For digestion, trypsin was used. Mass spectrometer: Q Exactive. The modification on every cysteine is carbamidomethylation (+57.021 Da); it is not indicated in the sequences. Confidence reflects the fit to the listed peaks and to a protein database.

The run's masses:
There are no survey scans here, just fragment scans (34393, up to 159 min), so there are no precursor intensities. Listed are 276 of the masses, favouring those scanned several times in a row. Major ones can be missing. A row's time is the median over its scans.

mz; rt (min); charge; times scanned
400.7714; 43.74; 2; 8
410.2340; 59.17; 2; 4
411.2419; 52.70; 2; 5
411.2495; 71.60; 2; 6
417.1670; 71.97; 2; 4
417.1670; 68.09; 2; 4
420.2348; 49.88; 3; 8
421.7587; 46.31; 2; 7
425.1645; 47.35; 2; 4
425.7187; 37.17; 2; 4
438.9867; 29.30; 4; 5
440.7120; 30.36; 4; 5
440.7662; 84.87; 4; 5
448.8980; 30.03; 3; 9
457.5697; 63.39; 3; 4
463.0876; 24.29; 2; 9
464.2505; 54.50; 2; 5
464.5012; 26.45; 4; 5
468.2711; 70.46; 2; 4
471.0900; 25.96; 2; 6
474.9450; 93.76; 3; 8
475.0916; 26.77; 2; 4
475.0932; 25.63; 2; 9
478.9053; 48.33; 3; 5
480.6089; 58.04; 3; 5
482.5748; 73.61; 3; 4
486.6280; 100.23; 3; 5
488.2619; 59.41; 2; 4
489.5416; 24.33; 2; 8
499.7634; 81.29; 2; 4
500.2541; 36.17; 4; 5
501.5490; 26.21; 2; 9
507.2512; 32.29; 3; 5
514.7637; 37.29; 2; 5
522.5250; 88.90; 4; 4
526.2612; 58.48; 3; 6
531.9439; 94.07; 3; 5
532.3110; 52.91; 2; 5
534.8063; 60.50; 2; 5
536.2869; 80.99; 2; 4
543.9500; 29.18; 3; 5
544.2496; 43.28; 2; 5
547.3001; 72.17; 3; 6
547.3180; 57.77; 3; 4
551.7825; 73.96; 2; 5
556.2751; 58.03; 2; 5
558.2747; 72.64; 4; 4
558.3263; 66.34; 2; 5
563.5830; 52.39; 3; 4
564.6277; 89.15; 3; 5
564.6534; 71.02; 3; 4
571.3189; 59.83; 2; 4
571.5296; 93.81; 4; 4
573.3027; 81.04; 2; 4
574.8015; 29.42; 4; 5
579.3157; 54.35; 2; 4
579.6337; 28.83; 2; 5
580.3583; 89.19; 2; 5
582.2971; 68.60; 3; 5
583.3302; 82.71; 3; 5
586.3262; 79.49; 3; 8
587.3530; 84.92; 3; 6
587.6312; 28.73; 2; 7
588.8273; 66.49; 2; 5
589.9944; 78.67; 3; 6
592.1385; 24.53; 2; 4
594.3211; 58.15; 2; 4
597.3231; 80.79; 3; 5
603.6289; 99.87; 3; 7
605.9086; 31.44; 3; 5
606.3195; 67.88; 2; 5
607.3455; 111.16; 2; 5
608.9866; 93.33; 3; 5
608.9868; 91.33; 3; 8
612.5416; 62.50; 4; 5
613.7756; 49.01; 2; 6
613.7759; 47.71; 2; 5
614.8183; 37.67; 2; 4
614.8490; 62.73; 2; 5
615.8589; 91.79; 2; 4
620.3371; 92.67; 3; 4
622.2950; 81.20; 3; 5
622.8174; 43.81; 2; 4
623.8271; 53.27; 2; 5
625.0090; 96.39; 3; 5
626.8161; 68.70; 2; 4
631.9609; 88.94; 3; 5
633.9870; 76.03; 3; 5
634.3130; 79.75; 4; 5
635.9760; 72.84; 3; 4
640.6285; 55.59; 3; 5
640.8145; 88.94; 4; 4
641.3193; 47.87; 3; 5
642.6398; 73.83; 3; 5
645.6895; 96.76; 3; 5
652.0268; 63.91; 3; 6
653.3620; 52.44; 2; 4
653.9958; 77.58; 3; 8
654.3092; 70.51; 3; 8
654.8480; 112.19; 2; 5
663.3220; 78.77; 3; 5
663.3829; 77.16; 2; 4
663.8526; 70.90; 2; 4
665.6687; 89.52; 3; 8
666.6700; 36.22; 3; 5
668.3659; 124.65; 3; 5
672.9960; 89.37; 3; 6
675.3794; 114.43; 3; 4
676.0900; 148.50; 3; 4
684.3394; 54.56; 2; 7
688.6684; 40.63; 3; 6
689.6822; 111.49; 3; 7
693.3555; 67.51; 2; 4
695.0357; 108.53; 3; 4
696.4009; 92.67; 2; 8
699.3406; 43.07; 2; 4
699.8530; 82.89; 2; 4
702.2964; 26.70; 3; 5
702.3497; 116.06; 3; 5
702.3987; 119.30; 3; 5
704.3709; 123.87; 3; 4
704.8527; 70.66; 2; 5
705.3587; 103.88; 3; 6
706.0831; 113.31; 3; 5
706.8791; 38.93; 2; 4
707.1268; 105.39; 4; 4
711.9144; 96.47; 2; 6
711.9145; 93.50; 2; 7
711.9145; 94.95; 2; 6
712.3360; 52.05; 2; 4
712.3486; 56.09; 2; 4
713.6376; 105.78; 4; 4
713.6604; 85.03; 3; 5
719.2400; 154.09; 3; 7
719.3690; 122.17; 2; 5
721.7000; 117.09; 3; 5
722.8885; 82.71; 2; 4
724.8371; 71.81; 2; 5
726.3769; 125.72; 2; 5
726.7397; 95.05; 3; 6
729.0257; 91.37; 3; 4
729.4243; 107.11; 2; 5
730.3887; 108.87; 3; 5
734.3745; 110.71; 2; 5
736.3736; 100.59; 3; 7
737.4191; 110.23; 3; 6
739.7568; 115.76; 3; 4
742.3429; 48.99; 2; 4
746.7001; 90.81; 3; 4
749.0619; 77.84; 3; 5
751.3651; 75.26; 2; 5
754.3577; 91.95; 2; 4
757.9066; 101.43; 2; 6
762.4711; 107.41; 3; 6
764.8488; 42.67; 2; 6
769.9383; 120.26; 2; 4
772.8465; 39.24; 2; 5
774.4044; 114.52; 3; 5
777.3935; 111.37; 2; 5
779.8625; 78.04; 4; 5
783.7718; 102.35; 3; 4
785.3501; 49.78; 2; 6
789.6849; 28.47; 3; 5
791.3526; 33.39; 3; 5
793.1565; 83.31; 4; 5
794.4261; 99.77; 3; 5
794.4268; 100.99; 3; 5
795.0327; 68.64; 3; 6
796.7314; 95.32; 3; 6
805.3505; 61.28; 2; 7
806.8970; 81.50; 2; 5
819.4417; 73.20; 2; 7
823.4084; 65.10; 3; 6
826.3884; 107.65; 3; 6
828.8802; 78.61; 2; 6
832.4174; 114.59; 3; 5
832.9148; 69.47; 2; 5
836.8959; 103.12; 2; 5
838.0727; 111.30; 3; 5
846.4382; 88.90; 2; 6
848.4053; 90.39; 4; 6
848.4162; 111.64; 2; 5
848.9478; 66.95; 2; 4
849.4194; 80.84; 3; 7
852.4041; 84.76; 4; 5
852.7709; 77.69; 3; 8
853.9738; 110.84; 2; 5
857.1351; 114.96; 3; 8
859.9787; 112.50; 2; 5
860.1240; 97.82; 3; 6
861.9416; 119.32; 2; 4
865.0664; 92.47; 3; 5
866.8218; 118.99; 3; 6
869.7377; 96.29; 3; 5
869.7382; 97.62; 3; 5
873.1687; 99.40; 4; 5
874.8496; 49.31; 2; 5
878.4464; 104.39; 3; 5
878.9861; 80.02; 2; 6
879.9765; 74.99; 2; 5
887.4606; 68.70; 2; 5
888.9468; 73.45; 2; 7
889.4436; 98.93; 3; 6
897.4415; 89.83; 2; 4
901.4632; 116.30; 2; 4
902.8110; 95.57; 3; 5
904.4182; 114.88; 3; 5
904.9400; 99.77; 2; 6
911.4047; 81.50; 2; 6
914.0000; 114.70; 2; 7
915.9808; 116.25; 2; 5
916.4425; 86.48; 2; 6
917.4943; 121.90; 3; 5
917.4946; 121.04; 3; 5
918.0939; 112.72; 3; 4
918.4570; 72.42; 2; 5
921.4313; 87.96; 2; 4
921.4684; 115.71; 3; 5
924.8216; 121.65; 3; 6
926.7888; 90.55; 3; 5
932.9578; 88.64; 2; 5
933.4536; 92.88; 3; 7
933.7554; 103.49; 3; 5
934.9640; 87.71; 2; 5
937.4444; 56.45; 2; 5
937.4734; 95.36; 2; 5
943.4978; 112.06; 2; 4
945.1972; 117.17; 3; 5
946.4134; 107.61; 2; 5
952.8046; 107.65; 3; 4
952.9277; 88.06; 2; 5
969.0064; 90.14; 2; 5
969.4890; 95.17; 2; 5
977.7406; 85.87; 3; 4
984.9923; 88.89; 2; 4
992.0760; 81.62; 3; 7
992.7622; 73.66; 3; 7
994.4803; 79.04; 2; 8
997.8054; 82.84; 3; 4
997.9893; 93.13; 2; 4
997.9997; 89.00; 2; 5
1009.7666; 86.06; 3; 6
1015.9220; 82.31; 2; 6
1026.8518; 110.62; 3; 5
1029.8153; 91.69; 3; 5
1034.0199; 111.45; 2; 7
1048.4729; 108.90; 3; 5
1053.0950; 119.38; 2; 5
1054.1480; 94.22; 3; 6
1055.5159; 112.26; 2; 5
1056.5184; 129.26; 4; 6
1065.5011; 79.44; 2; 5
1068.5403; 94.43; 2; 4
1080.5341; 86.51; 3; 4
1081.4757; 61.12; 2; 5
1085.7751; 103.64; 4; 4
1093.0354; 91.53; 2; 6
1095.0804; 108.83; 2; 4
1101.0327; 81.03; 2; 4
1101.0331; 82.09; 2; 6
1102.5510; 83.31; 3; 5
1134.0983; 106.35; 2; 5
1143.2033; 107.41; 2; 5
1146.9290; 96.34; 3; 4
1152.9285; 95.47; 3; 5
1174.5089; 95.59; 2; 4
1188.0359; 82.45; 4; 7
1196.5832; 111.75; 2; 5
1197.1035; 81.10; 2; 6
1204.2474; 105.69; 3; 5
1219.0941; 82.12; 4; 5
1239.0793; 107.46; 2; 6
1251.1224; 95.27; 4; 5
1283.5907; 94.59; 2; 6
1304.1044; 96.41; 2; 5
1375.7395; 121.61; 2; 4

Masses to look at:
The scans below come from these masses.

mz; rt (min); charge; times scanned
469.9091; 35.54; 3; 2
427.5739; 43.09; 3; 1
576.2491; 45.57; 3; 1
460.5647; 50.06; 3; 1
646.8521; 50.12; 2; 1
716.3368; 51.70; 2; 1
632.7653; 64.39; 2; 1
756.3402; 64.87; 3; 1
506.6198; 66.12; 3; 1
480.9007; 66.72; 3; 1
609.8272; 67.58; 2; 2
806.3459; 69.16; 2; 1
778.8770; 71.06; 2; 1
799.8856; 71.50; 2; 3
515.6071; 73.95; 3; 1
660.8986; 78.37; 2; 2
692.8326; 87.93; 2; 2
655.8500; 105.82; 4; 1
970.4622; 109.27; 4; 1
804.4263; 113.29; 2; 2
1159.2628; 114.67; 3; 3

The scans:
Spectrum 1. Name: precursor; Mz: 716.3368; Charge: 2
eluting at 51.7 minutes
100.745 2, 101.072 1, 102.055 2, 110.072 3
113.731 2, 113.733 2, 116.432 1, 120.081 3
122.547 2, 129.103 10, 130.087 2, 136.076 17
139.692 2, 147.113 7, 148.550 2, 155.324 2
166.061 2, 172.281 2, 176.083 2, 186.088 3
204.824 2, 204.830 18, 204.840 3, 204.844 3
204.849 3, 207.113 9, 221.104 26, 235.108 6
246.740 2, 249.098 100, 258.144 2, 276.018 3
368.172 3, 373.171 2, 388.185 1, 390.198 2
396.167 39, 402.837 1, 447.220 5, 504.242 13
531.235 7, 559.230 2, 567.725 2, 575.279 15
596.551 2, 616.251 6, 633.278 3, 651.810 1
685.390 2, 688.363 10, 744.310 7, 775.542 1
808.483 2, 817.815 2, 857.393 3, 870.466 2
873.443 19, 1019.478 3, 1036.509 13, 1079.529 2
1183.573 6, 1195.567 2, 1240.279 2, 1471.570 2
Peak annotations:
101.072 imm. Q
102.055 imm. E
110.072 imm. H
120.081 imm. F
129.103 y1-H2O
130.087 y1-NH3
136.076 imm. Y
147.113 y1
186.088 int(GQ)
221.104 a2
249.098 b2
258.144 y2-H2O
368.172 a3
373.171 y3-NH3
390.198 y3
396.167 b3
447.220 y4
504.242 y5
531.235 a4
559.230 b4
575.279 y6
616.251 b5
651.810 y12-H2O++
688.363 y7
744.310 b6
857.393 b7
873.443 y9
1019.478 y10-NH3
1036.509 y10
1183.573 y11
Leading candidate: (-17.03)-QHFYGQLAGGNEK
Certainty: confident, 99%

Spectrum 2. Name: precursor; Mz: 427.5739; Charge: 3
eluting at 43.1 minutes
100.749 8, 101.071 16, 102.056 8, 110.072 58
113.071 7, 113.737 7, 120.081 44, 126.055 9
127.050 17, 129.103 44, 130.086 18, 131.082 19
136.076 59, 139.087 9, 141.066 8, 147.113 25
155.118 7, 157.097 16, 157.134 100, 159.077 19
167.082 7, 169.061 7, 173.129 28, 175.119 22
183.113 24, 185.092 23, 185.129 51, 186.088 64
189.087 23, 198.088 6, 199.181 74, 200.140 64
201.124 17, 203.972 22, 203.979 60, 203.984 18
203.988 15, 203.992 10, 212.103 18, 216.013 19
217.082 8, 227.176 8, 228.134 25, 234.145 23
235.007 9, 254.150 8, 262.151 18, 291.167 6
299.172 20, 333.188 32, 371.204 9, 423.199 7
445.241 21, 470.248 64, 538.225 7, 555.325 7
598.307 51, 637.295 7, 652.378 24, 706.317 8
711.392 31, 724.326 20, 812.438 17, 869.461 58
Peak annotations:
101.071 imm. Q
110.072 imm. H
157.134 a2
175.119 y1
185.129 b2
262.151 y2
299.172 b3
333.188 y3
470.248 y4
598.307 y5
711.392 y6
812.438 y7
869.461 y8
Leading candidate: IANLGTLQHASR
Certainty: confident, 99%

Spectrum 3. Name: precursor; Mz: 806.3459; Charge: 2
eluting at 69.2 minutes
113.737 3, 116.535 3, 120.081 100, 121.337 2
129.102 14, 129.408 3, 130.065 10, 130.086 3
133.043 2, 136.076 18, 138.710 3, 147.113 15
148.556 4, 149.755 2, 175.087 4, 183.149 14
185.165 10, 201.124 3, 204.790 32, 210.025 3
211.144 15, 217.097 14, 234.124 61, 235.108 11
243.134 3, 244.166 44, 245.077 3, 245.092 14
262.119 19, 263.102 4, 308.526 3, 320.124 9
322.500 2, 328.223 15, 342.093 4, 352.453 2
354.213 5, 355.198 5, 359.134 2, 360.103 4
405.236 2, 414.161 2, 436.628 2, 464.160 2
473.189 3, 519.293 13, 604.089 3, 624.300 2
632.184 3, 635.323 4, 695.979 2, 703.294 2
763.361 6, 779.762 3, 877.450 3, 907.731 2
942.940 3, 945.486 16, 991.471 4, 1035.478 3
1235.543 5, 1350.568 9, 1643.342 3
Peak annotations:
120.081 imm. F
129.102 y1-H2O
130.086 y1-NH3
147.113 y1
234.124 a2
235.108 int(FD-CO)
243.134 int(LE)
244.166 y2
245.077 int(DE)
245.092 b2-NH3
262.119 b2
263.102 int(FD)
342.093 int(DDE-H2O)
354.213 y3-H2O
355.198 y3-NH3
359.134 b3-H2O
360.103 int(DDE)
473.189 int(DEDL)
519.293 y4
763.361 y6
991.471 y8
1235.543 y10
1350.568 y11
Leading candidate: NFDDEDLEDFQPK
Certainty: confident, 99%

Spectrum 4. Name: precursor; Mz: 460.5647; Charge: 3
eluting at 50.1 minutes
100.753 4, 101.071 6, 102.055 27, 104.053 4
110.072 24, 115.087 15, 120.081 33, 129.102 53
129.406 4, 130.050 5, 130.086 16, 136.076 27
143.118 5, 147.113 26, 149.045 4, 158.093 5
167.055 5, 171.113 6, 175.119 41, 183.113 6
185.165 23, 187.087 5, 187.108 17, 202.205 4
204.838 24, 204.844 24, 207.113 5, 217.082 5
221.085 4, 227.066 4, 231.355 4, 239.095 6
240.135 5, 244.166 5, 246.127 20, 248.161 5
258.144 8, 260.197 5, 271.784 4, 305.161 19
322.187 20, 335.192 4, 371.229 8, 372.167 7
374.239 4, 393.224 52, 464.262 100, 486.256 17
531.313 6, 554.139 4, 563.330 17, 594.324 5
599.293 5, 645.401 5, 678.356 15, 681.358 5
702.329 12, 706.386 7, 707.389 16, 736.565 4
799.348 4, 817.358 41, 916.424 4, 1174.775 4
Peak annotations:
102.055 imm. E
120.081 imm. F
143.118 int(VA-CO)
158.093 y1-NH3
171.113 int(VA)
175.119 y1
217.082 int(SE)
240.135 b2-H2O
258.144 b2
305.161 y2-NH3
322.187 y2
371.229 b3
393.224 y3
464.262 y4
486.256 b4
563.330 y5
678.356 y6
702.329 b6
799.348 b7-H2O
817.358 b7
916.424 b8
Leading candidate: KELN(+0.98)SEDVAAFR
Certainty: confident, 99%

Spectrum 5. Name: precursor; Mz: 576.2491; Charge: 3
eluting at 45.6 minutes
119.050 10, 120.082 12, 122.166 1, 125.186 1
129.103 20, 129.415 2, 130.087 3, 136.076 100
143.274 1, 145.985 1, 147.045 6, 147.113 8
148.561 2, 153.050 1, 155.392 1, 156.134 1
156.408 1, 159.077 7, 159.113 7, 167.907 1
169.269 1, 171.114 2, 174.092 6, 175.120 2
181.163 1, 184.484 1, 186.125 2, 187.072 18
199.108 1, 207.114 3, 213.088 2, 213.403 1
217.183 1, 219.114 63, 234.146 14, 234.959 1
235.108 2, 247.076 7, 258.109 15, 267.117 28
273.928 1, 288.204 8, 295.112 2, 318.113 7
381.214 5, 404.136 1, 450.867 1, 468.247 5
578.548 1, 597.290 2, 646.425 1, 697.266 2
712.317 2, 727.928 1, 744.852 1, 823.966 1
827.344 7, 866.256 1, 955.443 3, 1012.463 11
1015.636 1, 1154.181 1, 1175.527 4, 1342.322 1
Peak annotations:
120.082 imm. F
129.103 y1-H2O
130.087 y1-NH3
136.076 imm. Y
147.113 y1
159.077 int(DA-CO)
186.125 int(GK)
187.072 int(DA)
207.114 int(AY-CO)
234.146 y2
235.108 int(AY)
247.076 int(MD)
258.109 int(DAA)
267.117 a2
295.112 b2
318.113 int(MDA)
381.214 y3
468.247 y4
597.290 y5
697.266 b6-H2O
712.317 y6
827.344 y7
955.443 y8
1012.463 y9
1175.527 y10
Leading candidate: YMDAAYGKDDESFSK
Certainty: confident, 99%

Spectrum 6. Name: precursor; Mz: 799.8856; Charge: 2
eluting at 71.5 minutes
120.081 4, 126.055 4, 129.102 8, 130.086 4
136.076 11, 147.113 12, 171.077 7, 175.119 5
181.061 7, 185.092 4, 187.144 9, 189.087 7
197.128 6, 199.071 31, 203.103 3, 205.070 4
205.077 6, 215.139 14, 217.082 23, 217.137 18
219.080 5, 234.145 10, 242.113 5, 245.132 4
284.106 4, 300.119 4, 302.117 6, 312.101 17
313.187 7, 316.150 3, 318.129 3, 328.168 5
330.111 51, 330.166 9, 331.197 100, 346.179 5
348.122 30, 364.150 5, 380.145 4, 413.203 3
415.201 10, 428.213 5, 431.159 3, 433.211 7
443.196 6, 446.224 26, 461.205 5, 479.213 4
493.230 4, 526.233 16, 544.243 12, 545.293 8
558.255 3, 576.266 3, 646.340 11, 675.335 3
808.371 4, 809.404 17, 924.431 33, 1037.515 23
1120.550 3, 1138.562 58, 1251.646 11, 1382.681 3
Peak annotations:
129.102 y1-H2O
130.086 y1-NH3
136.076 imm. Y
147.113 y1
185.092 int(PS)
187.144 int(IT-CO)
189.087 a2
197.128 int(IT-H2O)
199.071 b2-H2O
215.139 int(IT)
217.082 b2
217.137 int(MI-CO)
219.080 int(SM)
234.145 y2
245.132 int(MI)
300.119 int(DPS)
313.187 y3-H2O
316.150 int(TVD)
328.168 int(MIT-H2O)
330.111 b3-H2O
330.166 int(TLD)
331.197 y3
346.179 int(MIT)
348.122 b3
380.145 int(DYT)
413.203 int(TVDP)
428.213 y4-H2O
433.211 a4
443.196 b4-H2O
446.224 y4
461.205 b4
479.213 int(DYTV)
493.230 int(TLDY)
544.243 b5-H2O
545.293 y5
646.340 y6
675.335 b6
809.404 y7
924.431 y8
1037.515 y9
1120.550 y10-H2O
1138.562 y10
1251.646 y11
1382.681 y12
Leading candidate: ESMITLDYTVDPSK
Certainty: confident, 99%

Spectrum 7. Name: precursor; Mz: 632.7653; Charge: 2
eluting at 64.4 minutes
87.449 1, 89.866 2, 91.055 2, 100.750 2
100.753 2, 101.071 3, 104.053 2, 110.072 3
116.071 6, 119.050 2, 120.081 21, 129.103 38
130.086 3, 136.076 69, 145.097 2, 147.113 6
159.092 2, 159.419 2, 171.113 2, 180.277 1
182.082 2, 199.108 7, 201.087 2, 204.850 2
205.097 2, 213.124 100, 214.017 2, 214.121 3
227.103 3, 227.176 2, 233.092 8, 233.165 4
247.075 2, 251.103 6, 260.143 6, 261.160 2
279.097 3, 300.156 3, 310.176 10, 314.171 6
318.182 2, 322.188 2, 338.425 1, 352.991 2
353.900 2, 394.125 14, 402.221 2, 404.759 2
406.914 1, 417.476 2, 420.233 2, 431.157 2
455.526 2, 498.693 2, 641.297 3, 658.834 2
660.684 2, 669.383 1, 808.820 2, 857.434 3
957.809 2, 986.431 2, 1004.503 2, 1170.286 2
Peak annotations:
104.053 imm. M
136.076 imm. Y
182.082 y1
251.103 a2
279.097 b2
300.156 int(VEA)
310.176 y2
394.125 b3
641.297 y5
986.431 y8
Leading candidate: YDDMVEAMKY
Certainty: tentative, 55%

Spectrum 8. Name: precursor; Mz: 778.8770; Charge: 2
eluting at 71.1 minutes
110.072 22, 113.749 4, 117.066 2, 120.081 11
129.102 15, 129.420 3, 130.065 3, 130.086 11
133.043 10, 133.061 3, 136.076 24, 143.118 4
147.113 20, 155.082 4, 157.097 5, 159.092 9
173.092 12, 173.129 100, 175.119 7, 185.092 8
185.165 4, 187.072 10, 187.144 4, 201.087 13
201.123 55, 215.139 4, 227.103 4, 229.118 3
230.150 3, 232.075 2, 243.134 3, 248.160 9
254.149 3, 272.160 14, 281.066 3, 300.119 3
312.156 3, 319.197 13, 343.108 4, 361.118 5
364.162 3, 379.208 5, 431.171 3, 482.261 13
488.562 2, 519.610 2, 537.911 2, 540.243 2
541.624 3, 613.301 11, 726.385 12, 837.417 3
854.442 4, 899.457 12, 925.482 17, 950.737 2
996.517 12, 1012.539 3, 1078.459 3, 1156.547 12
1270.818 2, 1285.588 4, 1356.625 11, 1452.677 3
Peak annotations:
129.102 y1-H2O
130.086 y1-NH3
133.043 imm. C(cam)
136.076 imm. Y
147.113 y1
155.082 int(AT-H2O)
173.092 int(AT)
173.129 a2
201.087 int(AE)
201.123 b2
230.150 y2-H2O
232.075 int(CA)
248.160 y2
254.149 b3-H2O
272.160 b3
319.197 y3
343.108 int(AEC-H2O)
361.118 int(AEC)
431.171 int(CAAQ)
482.261 y4
613.301 y5
726.385 y6
837.417 y7-NH3
854.442 y7
925.482 y8
996.517 y9
1156.547 y10
1285.588 y11
1356.625 y12
Leading candidate: TVAECAAQLMYATK
Certainty: confident, 99%

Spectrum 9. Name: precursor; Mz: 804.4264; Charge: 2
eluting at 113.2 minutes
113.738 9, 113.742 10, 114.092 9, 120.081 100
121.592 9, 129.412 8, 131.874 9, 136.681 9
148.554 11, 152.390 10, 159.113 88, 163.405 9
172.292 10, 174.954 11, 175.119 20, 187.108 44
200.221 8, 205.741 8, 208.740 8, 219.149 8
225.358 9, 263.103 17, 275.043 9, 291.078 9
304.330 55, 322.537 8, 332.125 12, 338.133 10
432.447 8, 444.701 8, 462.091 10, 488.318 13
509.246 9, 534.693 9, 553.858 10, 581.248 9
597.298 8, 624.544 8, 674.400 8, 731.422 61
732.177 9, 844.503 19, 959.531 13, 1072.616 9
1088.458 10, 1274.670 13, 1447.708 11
Peak annotations:
120.081 imm. F
159.113 a2
175.119 y1
187.108 b2
263.103 int(FD)
488.318 y4
674.400 y5
731.422 y6
844.503 y7
959.531 y8
1072.616 y9
1274.670 y11
Leading candidate: SVFDSLDLGWSLLR
Certainty: confident, 99%

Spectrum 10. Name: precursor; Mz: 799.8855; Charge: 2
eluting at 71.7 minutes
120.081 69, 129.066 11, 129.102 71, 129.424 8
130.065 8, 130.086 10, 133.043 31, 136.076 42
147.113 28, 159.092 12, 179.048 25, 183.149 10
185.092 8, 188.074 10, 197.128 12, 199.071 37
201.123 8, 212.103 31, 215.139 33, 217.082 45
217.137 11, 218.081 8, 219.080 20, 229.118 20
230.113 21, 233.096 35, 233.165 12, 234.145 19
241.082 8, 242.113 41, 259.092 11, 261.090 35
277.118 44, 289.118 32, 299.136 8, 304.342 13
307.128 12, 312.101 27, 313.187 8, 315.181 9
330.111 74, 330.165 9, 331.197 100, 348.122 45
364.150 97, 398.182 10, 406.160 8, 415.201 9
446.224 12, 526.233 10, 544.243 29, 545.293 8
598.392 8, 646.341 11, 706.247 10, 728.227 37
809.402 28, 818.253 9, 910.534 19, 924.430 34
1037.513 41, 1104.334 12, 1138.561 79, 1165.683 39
The same precursor as scan 6 and at about the same time. Shared peaks include that scan's y3, y4, y5, y6, y7, y8, y9 and y10.
Peak annotations:
129.102 y1-H2O
130.086 y1-NH3
136.076 imm. Y
147.113 y1
199.071 b2-H2O
217.082 b2
234.145 y2
313.187 y3-H2O
330.111 b3-H2O
330.165 int(TLD)
331.197 y3
348.122 b3
446.224 y4
544.243 b5-H2O
545.293 y5
646.341 y6
809.402 y7
924.430 y8
1037.513 y9
1138.561 y10
Leading candidate: ESMITLDYTVDPSK
Certainty: confident, 99%

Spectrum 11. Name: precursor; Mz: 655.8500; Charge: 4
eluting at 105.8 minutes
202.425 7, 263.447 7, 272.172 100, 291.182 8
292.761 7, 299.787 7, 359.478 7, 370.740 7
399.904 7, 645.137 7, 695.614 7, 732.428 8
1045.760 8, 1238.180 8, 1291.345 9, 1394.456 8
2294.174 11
Peak annotations:
272.172 y2
370.740 y6++
Leading candidate: KDDLESFLTSAGWSNVQILLEPR at M+2
Certainty: tentative, 40%

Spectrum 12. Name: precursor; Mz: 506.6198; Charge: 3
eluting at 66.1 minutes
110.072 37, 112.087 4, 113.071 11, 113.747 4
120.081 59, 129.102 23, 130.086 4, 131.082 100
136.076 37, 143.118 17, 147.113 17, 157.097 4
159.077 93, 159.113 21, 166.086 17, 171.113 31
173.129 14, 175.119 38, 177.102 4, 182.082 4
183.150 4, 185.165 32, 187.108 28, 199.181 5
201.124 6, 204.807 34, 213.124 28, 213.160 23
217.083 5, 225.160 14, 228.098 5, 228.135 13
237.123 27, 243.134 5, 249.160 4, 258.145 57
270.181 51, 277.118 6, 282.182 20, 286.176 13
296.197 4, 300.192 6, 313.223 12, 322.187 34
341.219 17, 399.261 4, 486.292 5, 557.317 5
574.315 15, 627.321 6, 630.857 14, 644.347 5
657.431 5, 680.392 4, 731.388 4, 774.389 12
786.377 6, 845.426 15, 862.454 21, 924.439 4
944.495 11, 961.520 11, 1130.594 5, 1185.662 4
Peak annotations:
112.087 imm. R-NH3
120.081 imm. F
131.082 a2
143.118 int(AV-CO)
159.077 b2
159.113 int(SV-CO)
171.113 int(AV)
173.129 int(LS-CO)
175.119 y1
185.165 int(VL-CO)
187.108 int(SV)
201.124 int(LS)
213.160 int(VL)
258.145 b3
270.181 int(VVA)
282.182 int(VLS-H2O)
286.176 int(SVV)
300.192 int(VLS)
399.261 int(VLSV)
557.317 y4
574.315 y10++
627.321 y5-NH3
630.857 y11++
644.347 y5
680.392 y12++
774.389 y6-NH3
845.426 y7-NH3
862.454 y7
944.495 y8-NH3
1130.594 y10-NH3
Leading candidate: SAVLSVVAFSPRER
Certainty: confident, 99%

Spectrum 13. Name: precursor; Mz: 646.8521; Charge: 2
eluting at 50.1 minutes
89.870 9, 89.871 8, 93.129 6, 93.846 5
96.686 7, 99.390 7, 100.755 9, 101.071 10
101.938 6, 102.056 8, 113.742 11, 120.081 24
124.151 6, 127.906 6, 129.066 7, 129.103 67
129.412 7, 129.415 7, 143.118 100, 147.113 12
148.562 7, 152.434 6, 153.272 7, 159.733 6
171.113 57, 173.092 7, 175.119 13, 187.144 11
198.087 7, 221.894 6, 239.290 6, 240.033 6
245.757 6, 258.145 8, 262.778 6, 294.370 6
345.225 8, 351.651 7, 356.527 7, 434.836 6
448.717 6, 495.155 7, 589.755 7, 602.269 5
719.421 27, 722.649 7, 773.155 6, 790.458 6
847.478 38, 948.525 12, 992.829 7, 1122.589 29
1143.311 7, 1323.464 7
Peak annotations:
101.071 imm. Q
120.081 imm. F
129.066 int(GA)
143.118 a2
171.113 b2
175.119 y1
258.145 b3
345.225 y3
719.421 y6
790.458 y7
847.478 y8
948.525 y9
1122.589 y11
Leading candidate: AVSSTGAQFVVAR
Certainty: confident, 99%

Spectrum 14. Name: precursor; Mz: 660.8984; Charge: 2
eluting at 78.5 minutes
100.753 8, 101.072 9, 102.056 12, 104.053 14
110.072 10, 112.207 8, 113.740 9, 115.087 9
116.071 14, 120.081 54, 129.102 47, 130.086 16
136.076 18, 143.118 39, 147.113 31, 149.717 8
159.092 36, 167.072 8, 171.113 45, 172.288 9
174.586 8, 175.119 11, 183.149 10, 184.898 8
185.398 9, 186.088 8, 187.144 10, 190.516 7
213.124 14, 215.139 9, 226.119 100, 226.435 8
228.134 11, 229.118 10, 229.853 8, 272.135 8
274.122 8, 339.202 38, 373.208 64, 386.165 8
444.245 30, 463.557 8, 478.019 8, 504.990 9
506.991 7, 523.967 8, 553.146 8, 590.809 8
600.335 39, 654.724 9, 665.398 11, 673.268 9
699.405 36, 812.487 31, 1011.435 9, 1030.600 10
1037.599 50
Peak annotations:
101.072 imm. Q
102.056 imm. E
129.102 y1-H2O
130.086 y1-NH3
143.118 a2
147.113 y1
171.113 b2
228.134 int(GVA)
339.202 int(LPQ)
373.208 y3
444.245 y4
600.335 y6
699.405 y7
812.487 y8
1037.599 y10
Leading candidate: GLLPQLVGVAPEK
Certainty: confident, 99%

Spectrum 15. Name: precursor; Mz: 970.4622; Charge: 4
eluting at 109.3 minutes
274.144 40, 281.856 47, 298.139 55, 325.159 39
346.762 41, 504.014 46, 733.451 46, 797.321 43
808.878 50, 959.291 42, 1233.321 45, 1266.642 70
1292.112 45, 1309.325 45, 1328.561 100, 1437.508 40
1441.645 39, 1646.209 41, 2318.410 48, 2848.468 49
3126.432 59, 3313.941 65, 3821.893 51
Peak annotations: no assignments
Leading candidate: none found

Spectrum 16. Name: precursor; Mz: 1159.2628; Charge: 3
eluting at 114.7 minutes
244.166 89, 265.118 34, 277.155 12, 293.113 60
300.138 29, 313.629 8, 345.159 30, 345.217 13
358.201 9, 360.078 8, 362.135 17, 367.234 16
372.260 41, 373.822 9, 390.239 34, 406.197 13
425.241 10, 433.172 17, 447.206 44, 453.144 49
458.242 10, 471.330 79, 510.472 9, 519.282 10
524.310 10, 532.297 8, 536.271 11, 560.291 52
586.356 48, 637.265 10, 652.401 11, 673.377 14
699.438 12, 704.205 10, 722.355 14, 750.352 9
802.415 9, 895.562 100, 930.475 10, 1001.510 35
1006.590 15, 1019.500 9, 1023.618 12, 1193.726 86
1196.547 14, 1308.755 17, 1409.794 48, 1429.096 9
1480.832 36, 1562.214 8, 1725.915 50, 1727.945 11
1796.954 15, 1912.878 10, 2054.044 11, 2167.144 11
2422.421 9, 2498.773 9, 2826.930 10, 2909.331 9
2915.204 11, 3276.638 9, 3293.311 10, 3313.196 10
Peak annotations: no assignments
Leading candidate: unknown

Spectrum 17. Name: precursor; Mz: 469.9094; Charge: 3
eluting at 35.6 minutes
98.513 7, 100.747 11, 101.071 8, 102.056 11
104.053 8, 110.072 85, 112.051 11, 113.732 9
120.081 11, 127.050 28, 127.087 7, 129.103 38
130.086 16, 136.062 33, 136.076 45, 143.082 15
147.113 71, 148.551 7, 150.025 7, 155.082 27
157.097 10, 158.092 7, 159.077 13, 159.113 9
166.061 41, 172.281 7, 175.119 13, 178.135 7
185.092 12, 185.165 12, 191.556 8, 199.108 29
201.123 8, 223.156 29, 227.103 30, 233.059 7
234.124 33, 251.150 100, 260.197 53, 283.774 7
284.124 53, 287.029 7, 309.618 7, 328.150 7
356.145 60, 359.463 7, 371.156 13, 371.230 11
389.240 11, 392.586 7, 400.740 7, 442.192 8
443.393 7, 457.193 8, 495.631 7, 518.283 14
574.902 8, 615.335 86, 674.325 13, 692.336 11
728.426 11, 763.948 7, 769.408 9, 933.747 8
Peak annotations:
102.056 imm. E
110.072 imm. H
129.103 y1-H2O
130.086 y1-NH3
147.113 y1
223.156 a2
251.150 b2
260.197 y2
284.124 int(PGE)
328.150 int(TPE)
356.145 int(PEE)
371.156 int(PGES)
371.230 y3-H2O
389.240 y3
442.192 int(PGESA)
457.193 int(TPEE)
518.283 y4
615.335 y5
674.325 b7-H2O
692.336 b7
769.408 y7-H2O
Leading candidate: LHPGESATPEEIK
Certainty: confident, 99%

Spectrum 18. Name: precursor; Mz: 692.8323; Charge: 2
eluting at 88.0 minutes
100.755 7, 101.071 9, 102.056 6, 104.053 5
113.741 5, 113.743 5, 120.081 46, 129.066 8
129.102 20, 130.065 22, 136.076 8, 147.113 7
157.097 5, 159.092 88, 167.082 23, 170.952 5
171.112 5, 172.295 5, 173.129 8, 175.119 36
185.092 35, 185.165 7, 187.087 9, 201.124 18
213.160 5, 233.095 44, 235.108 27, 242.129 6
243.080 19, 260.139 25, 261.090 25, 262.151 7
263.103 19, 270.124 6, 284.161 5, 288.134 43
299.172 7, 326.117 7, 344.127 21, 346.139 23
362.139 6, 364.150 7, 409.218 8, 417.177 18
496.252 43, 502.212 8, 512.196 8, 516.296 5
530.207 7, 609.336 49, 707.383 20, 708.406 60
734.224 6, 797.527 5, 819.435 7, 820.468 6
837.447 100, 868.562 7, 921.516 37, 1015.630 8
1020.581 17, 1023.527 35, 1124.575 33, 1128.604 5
Peak annotations:
102.056 a1
104.053 imm. M
120.081 imm. F
159.092 imm. W
173.129 int(LS-CO)
175.119 y1
185.165 int(VL-CO)
201.124 int(LS)
213.160 int(VL)
233.095 a2
235.108 int(SF)
243.080 b2-H2O
260.139 int(TW-CO)
261.090 b2
262.151 y2
270.124 int(TW-H2O)
288.134 int(TW)
344.127 b3-H2O
362.139 b3
409.218 y3
417.177 int(TWE)
496.252 y4
530.207 b4-H2O
609.336 y5
708.406 y6
819.435 y7-H2O
837.447 y7
1023.527 y8
1124.575 y9
Leading candidate: EMTWEVLSFSR
Certainty: confident, 99%

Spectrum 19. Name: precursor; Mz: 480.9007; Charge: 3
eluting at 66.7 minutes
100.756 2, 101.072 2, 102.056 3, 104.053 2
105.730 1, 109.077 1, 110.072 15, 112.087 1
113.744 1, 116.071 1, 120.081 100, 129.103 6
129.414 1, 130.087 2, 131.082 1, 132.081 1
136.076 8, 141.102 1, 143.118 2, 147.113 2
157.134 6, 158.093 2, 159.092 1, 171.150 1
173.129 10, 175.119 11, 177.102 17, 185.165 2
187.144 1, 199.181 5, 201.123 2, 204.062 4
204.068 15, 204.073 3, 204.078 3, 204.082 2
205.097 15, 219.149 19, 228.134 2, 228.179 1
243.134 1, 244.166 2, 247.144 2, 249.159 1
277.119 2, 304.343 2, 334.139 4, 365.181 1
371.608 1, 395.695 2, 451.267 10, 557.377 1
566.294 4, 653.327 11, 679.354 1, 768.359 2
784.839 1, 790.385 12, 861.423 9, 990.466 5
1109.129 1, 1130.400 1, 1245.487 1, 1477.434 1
Peak annotations:
102.056 imm. E
110.072 imm. H
112.087 imm. R-NH3
120.081 imm. F
136.076 imm. Y
158.093 y1-NH3
175.119 y1
177.102 int(FG-CO)
205.097 int(FG)
219.149 a2
247.144 b2
277.119 int(FE)
334.139 int(GFE)
395.695 y6++
451.267 y3
566.294 y4
653.327 y5
790.385 y6
861.423 y7
990.466 y8
Leading candidate: VFGFEAHSDYLR
Certainty: confident, 99%

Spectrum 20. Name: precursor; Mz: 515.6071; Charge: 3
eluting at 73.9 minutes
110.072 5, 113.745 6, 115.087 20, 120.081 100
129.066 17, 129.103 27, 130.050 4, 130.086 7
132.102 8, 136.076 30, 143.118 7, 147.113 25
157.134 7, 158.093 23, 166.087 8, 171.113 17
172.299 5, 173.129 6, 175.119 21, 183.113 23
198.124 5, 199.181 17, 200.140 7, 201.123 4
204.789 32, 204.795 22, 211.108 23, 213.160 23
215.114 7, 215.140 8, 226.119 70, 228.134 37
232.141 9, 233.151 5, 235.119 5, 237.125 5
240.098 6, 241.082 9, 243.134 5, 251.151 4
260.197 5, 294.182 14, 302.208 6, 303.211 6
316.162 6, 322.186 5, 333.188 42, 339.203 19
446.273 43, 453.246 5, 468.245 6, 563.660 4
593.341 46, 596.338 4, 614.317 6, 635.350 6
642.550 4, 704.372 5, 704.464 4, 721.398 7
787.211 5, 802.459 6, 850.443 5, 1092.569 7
Peak annotations:
120.081 imm. F
158.093 y1-NH3
175.119 y1
198.124 int(PQ-CO)
200.140 a2
211.108 b2-NH3
215.114 y2-NH3
215.140 int(LT)
226.119 int(PQ)
228.134 b2
232.141 y2
243.134 int(LE)
316.162 y3-NH3
333.188 y3
339.203 int(PQL)
446.273 y4
453.246 b4
468.245 int(PQLE)
593.341 y5
704.372 y6-NH3
721.398 y6
850.443 y7
1092.569 y9
Leading candidate: LNPQLEEQFLTGR
Certainty: confident, 99%

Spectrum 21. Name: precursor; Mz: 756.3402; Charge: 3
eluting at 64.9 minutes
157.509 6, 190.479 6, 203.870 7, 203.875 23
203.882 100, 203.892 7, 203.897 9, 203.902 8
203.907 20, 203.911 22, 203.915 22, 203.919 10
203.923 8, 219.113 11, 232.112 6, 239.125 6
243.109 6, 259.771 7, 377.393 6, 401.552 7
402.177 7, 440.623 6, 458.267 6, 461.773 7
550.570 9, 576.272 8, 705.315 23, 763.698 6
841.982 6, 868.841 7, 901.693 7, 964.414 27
Peak annotations:
219.113 b2
576.272 y5
705.315 y6
964.414 y8
Leading candidate: FAIVANECDPSVCVEGTNER
Certainty: tentative, 60%

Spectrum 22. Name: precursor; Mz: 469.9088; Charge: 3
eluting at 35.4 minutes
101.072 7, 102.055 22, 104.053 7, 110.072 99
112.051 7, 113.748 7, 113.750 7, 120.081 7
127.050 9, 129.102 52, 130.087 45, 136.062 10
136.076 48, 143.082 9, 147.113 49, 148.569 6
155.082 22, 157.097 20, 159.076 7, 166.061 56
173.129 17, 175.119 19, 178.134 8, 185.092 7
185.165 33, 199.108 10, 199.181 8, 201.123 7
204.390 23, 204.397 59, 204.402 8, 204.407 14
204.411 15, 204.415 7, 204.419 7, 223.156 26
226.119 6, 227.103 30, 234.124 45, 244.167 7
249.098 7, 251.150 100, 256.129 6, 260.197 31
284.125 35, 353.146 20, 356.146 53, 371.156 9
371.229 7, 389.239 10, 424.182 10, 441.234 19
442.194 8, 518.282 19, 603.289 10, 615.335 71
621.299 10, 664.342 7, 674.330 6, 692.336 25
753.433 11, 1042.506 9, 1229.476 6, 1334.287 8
Same precursor as scan 17 and at about the same time. The peaks in common include that scan's b2, b7, y1, y2, y3, y4 and y5.
Peak annotations:
102.055 imm. E
110.072 imm. H
129.102 y1-H2O
130.087 y1-NH3
147.113 y1
223.156 a2
251.150 b2
260.197 y2
284.125 int(PGE)
356.146 int(PEE)
371.156 int(PGES)
371.229 y3-H2O
389.239 y3
442.194 int(PGESA)
518.282 y4
603.289 b6-H2O
615.335 y5
621.299 b6
664.342 a7
674.330 b7-H2O
692.336 b7
1042.506 y10-H2O
Leading candidate: LHPGESATPEEIK
Certainty: confident, 99%

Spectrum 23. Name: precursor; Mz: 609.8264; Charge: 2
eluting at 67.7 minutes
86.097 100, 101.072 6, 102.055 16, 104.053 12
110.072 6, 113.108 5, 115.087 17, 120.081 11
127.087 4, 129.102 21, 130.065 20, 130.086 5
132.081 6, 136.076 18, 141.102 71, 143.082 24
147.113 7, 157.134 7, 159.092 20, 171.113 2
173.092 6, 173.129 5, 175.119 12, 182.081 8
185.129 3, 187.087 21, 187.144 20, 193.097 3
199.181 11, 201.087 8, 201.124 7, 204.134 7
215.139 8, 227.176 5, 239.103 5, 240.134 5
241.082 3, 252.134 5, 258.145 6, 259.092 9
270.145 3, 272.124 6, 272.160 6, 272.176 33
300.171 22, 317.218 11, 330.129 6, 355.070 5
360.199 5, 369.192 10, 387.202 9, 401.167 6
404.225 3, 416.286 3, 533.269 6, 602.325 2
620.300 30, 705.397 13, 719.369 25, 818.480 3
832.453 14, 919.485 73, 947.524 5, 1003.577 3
Peak annotations:
86.097 imm. L/I
101.072 imm. Q
102.055 imm. E
159.092 imm. W
173.129 int(SL-CO)
175.119 y1
201.124 int(SL)
272.176 a2
300.171 b2
369.192 b3-H2O
387.202 b3
404.225 y3
533.269 y4
620.300 y5
719.369 y6
832.453 y7
919.485 y8
Leading candidate: LWSLVSEQTR
Certainty: confident, 99%

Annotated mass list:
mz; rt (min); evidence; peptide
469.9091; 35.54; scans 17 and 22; LHPGESATPEEIK
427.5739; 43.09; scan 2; IANLGTLQHASR
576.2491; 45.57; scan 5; YMDAAYGKDDESFSK
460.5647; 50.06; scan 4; KELN(+0.98)SEDVAAFR
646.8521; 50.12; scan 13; AVSSTGAQFVVAR
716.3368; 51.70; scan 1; (-17.03)-QHFYGQLAGGNEK
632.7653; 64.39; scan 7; YDDMVEAMKY (uncertain)
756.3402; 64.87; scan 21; FAIVANECDPSVCVEGTNER (uncertain)
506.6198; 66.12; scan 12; SAVLSVVAFSPRER
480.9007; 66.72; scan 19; VFGFEAHSDYLR
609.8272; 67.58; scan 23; LWSLVSEQTR
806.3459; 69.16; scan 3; NFDDEDLEDFQPK
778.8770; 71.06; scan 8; TVAECAAQLMYATK
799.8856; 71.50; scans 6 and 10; ESMITLDYTVDPSK
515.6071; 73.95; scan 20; LNPQLEEQFLTGR
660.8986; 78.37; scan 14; GLLPQLVGVAPEK
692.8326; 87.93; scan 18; EMTWEVLSFSR
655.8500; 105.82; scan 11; KDDLESFLTSAGWSNVQILLEPR at M+2 (only a guess)
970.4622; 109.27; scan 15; no label
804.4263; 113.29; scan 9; SVFDSLDLGWSLLR
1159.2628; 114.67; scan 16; no label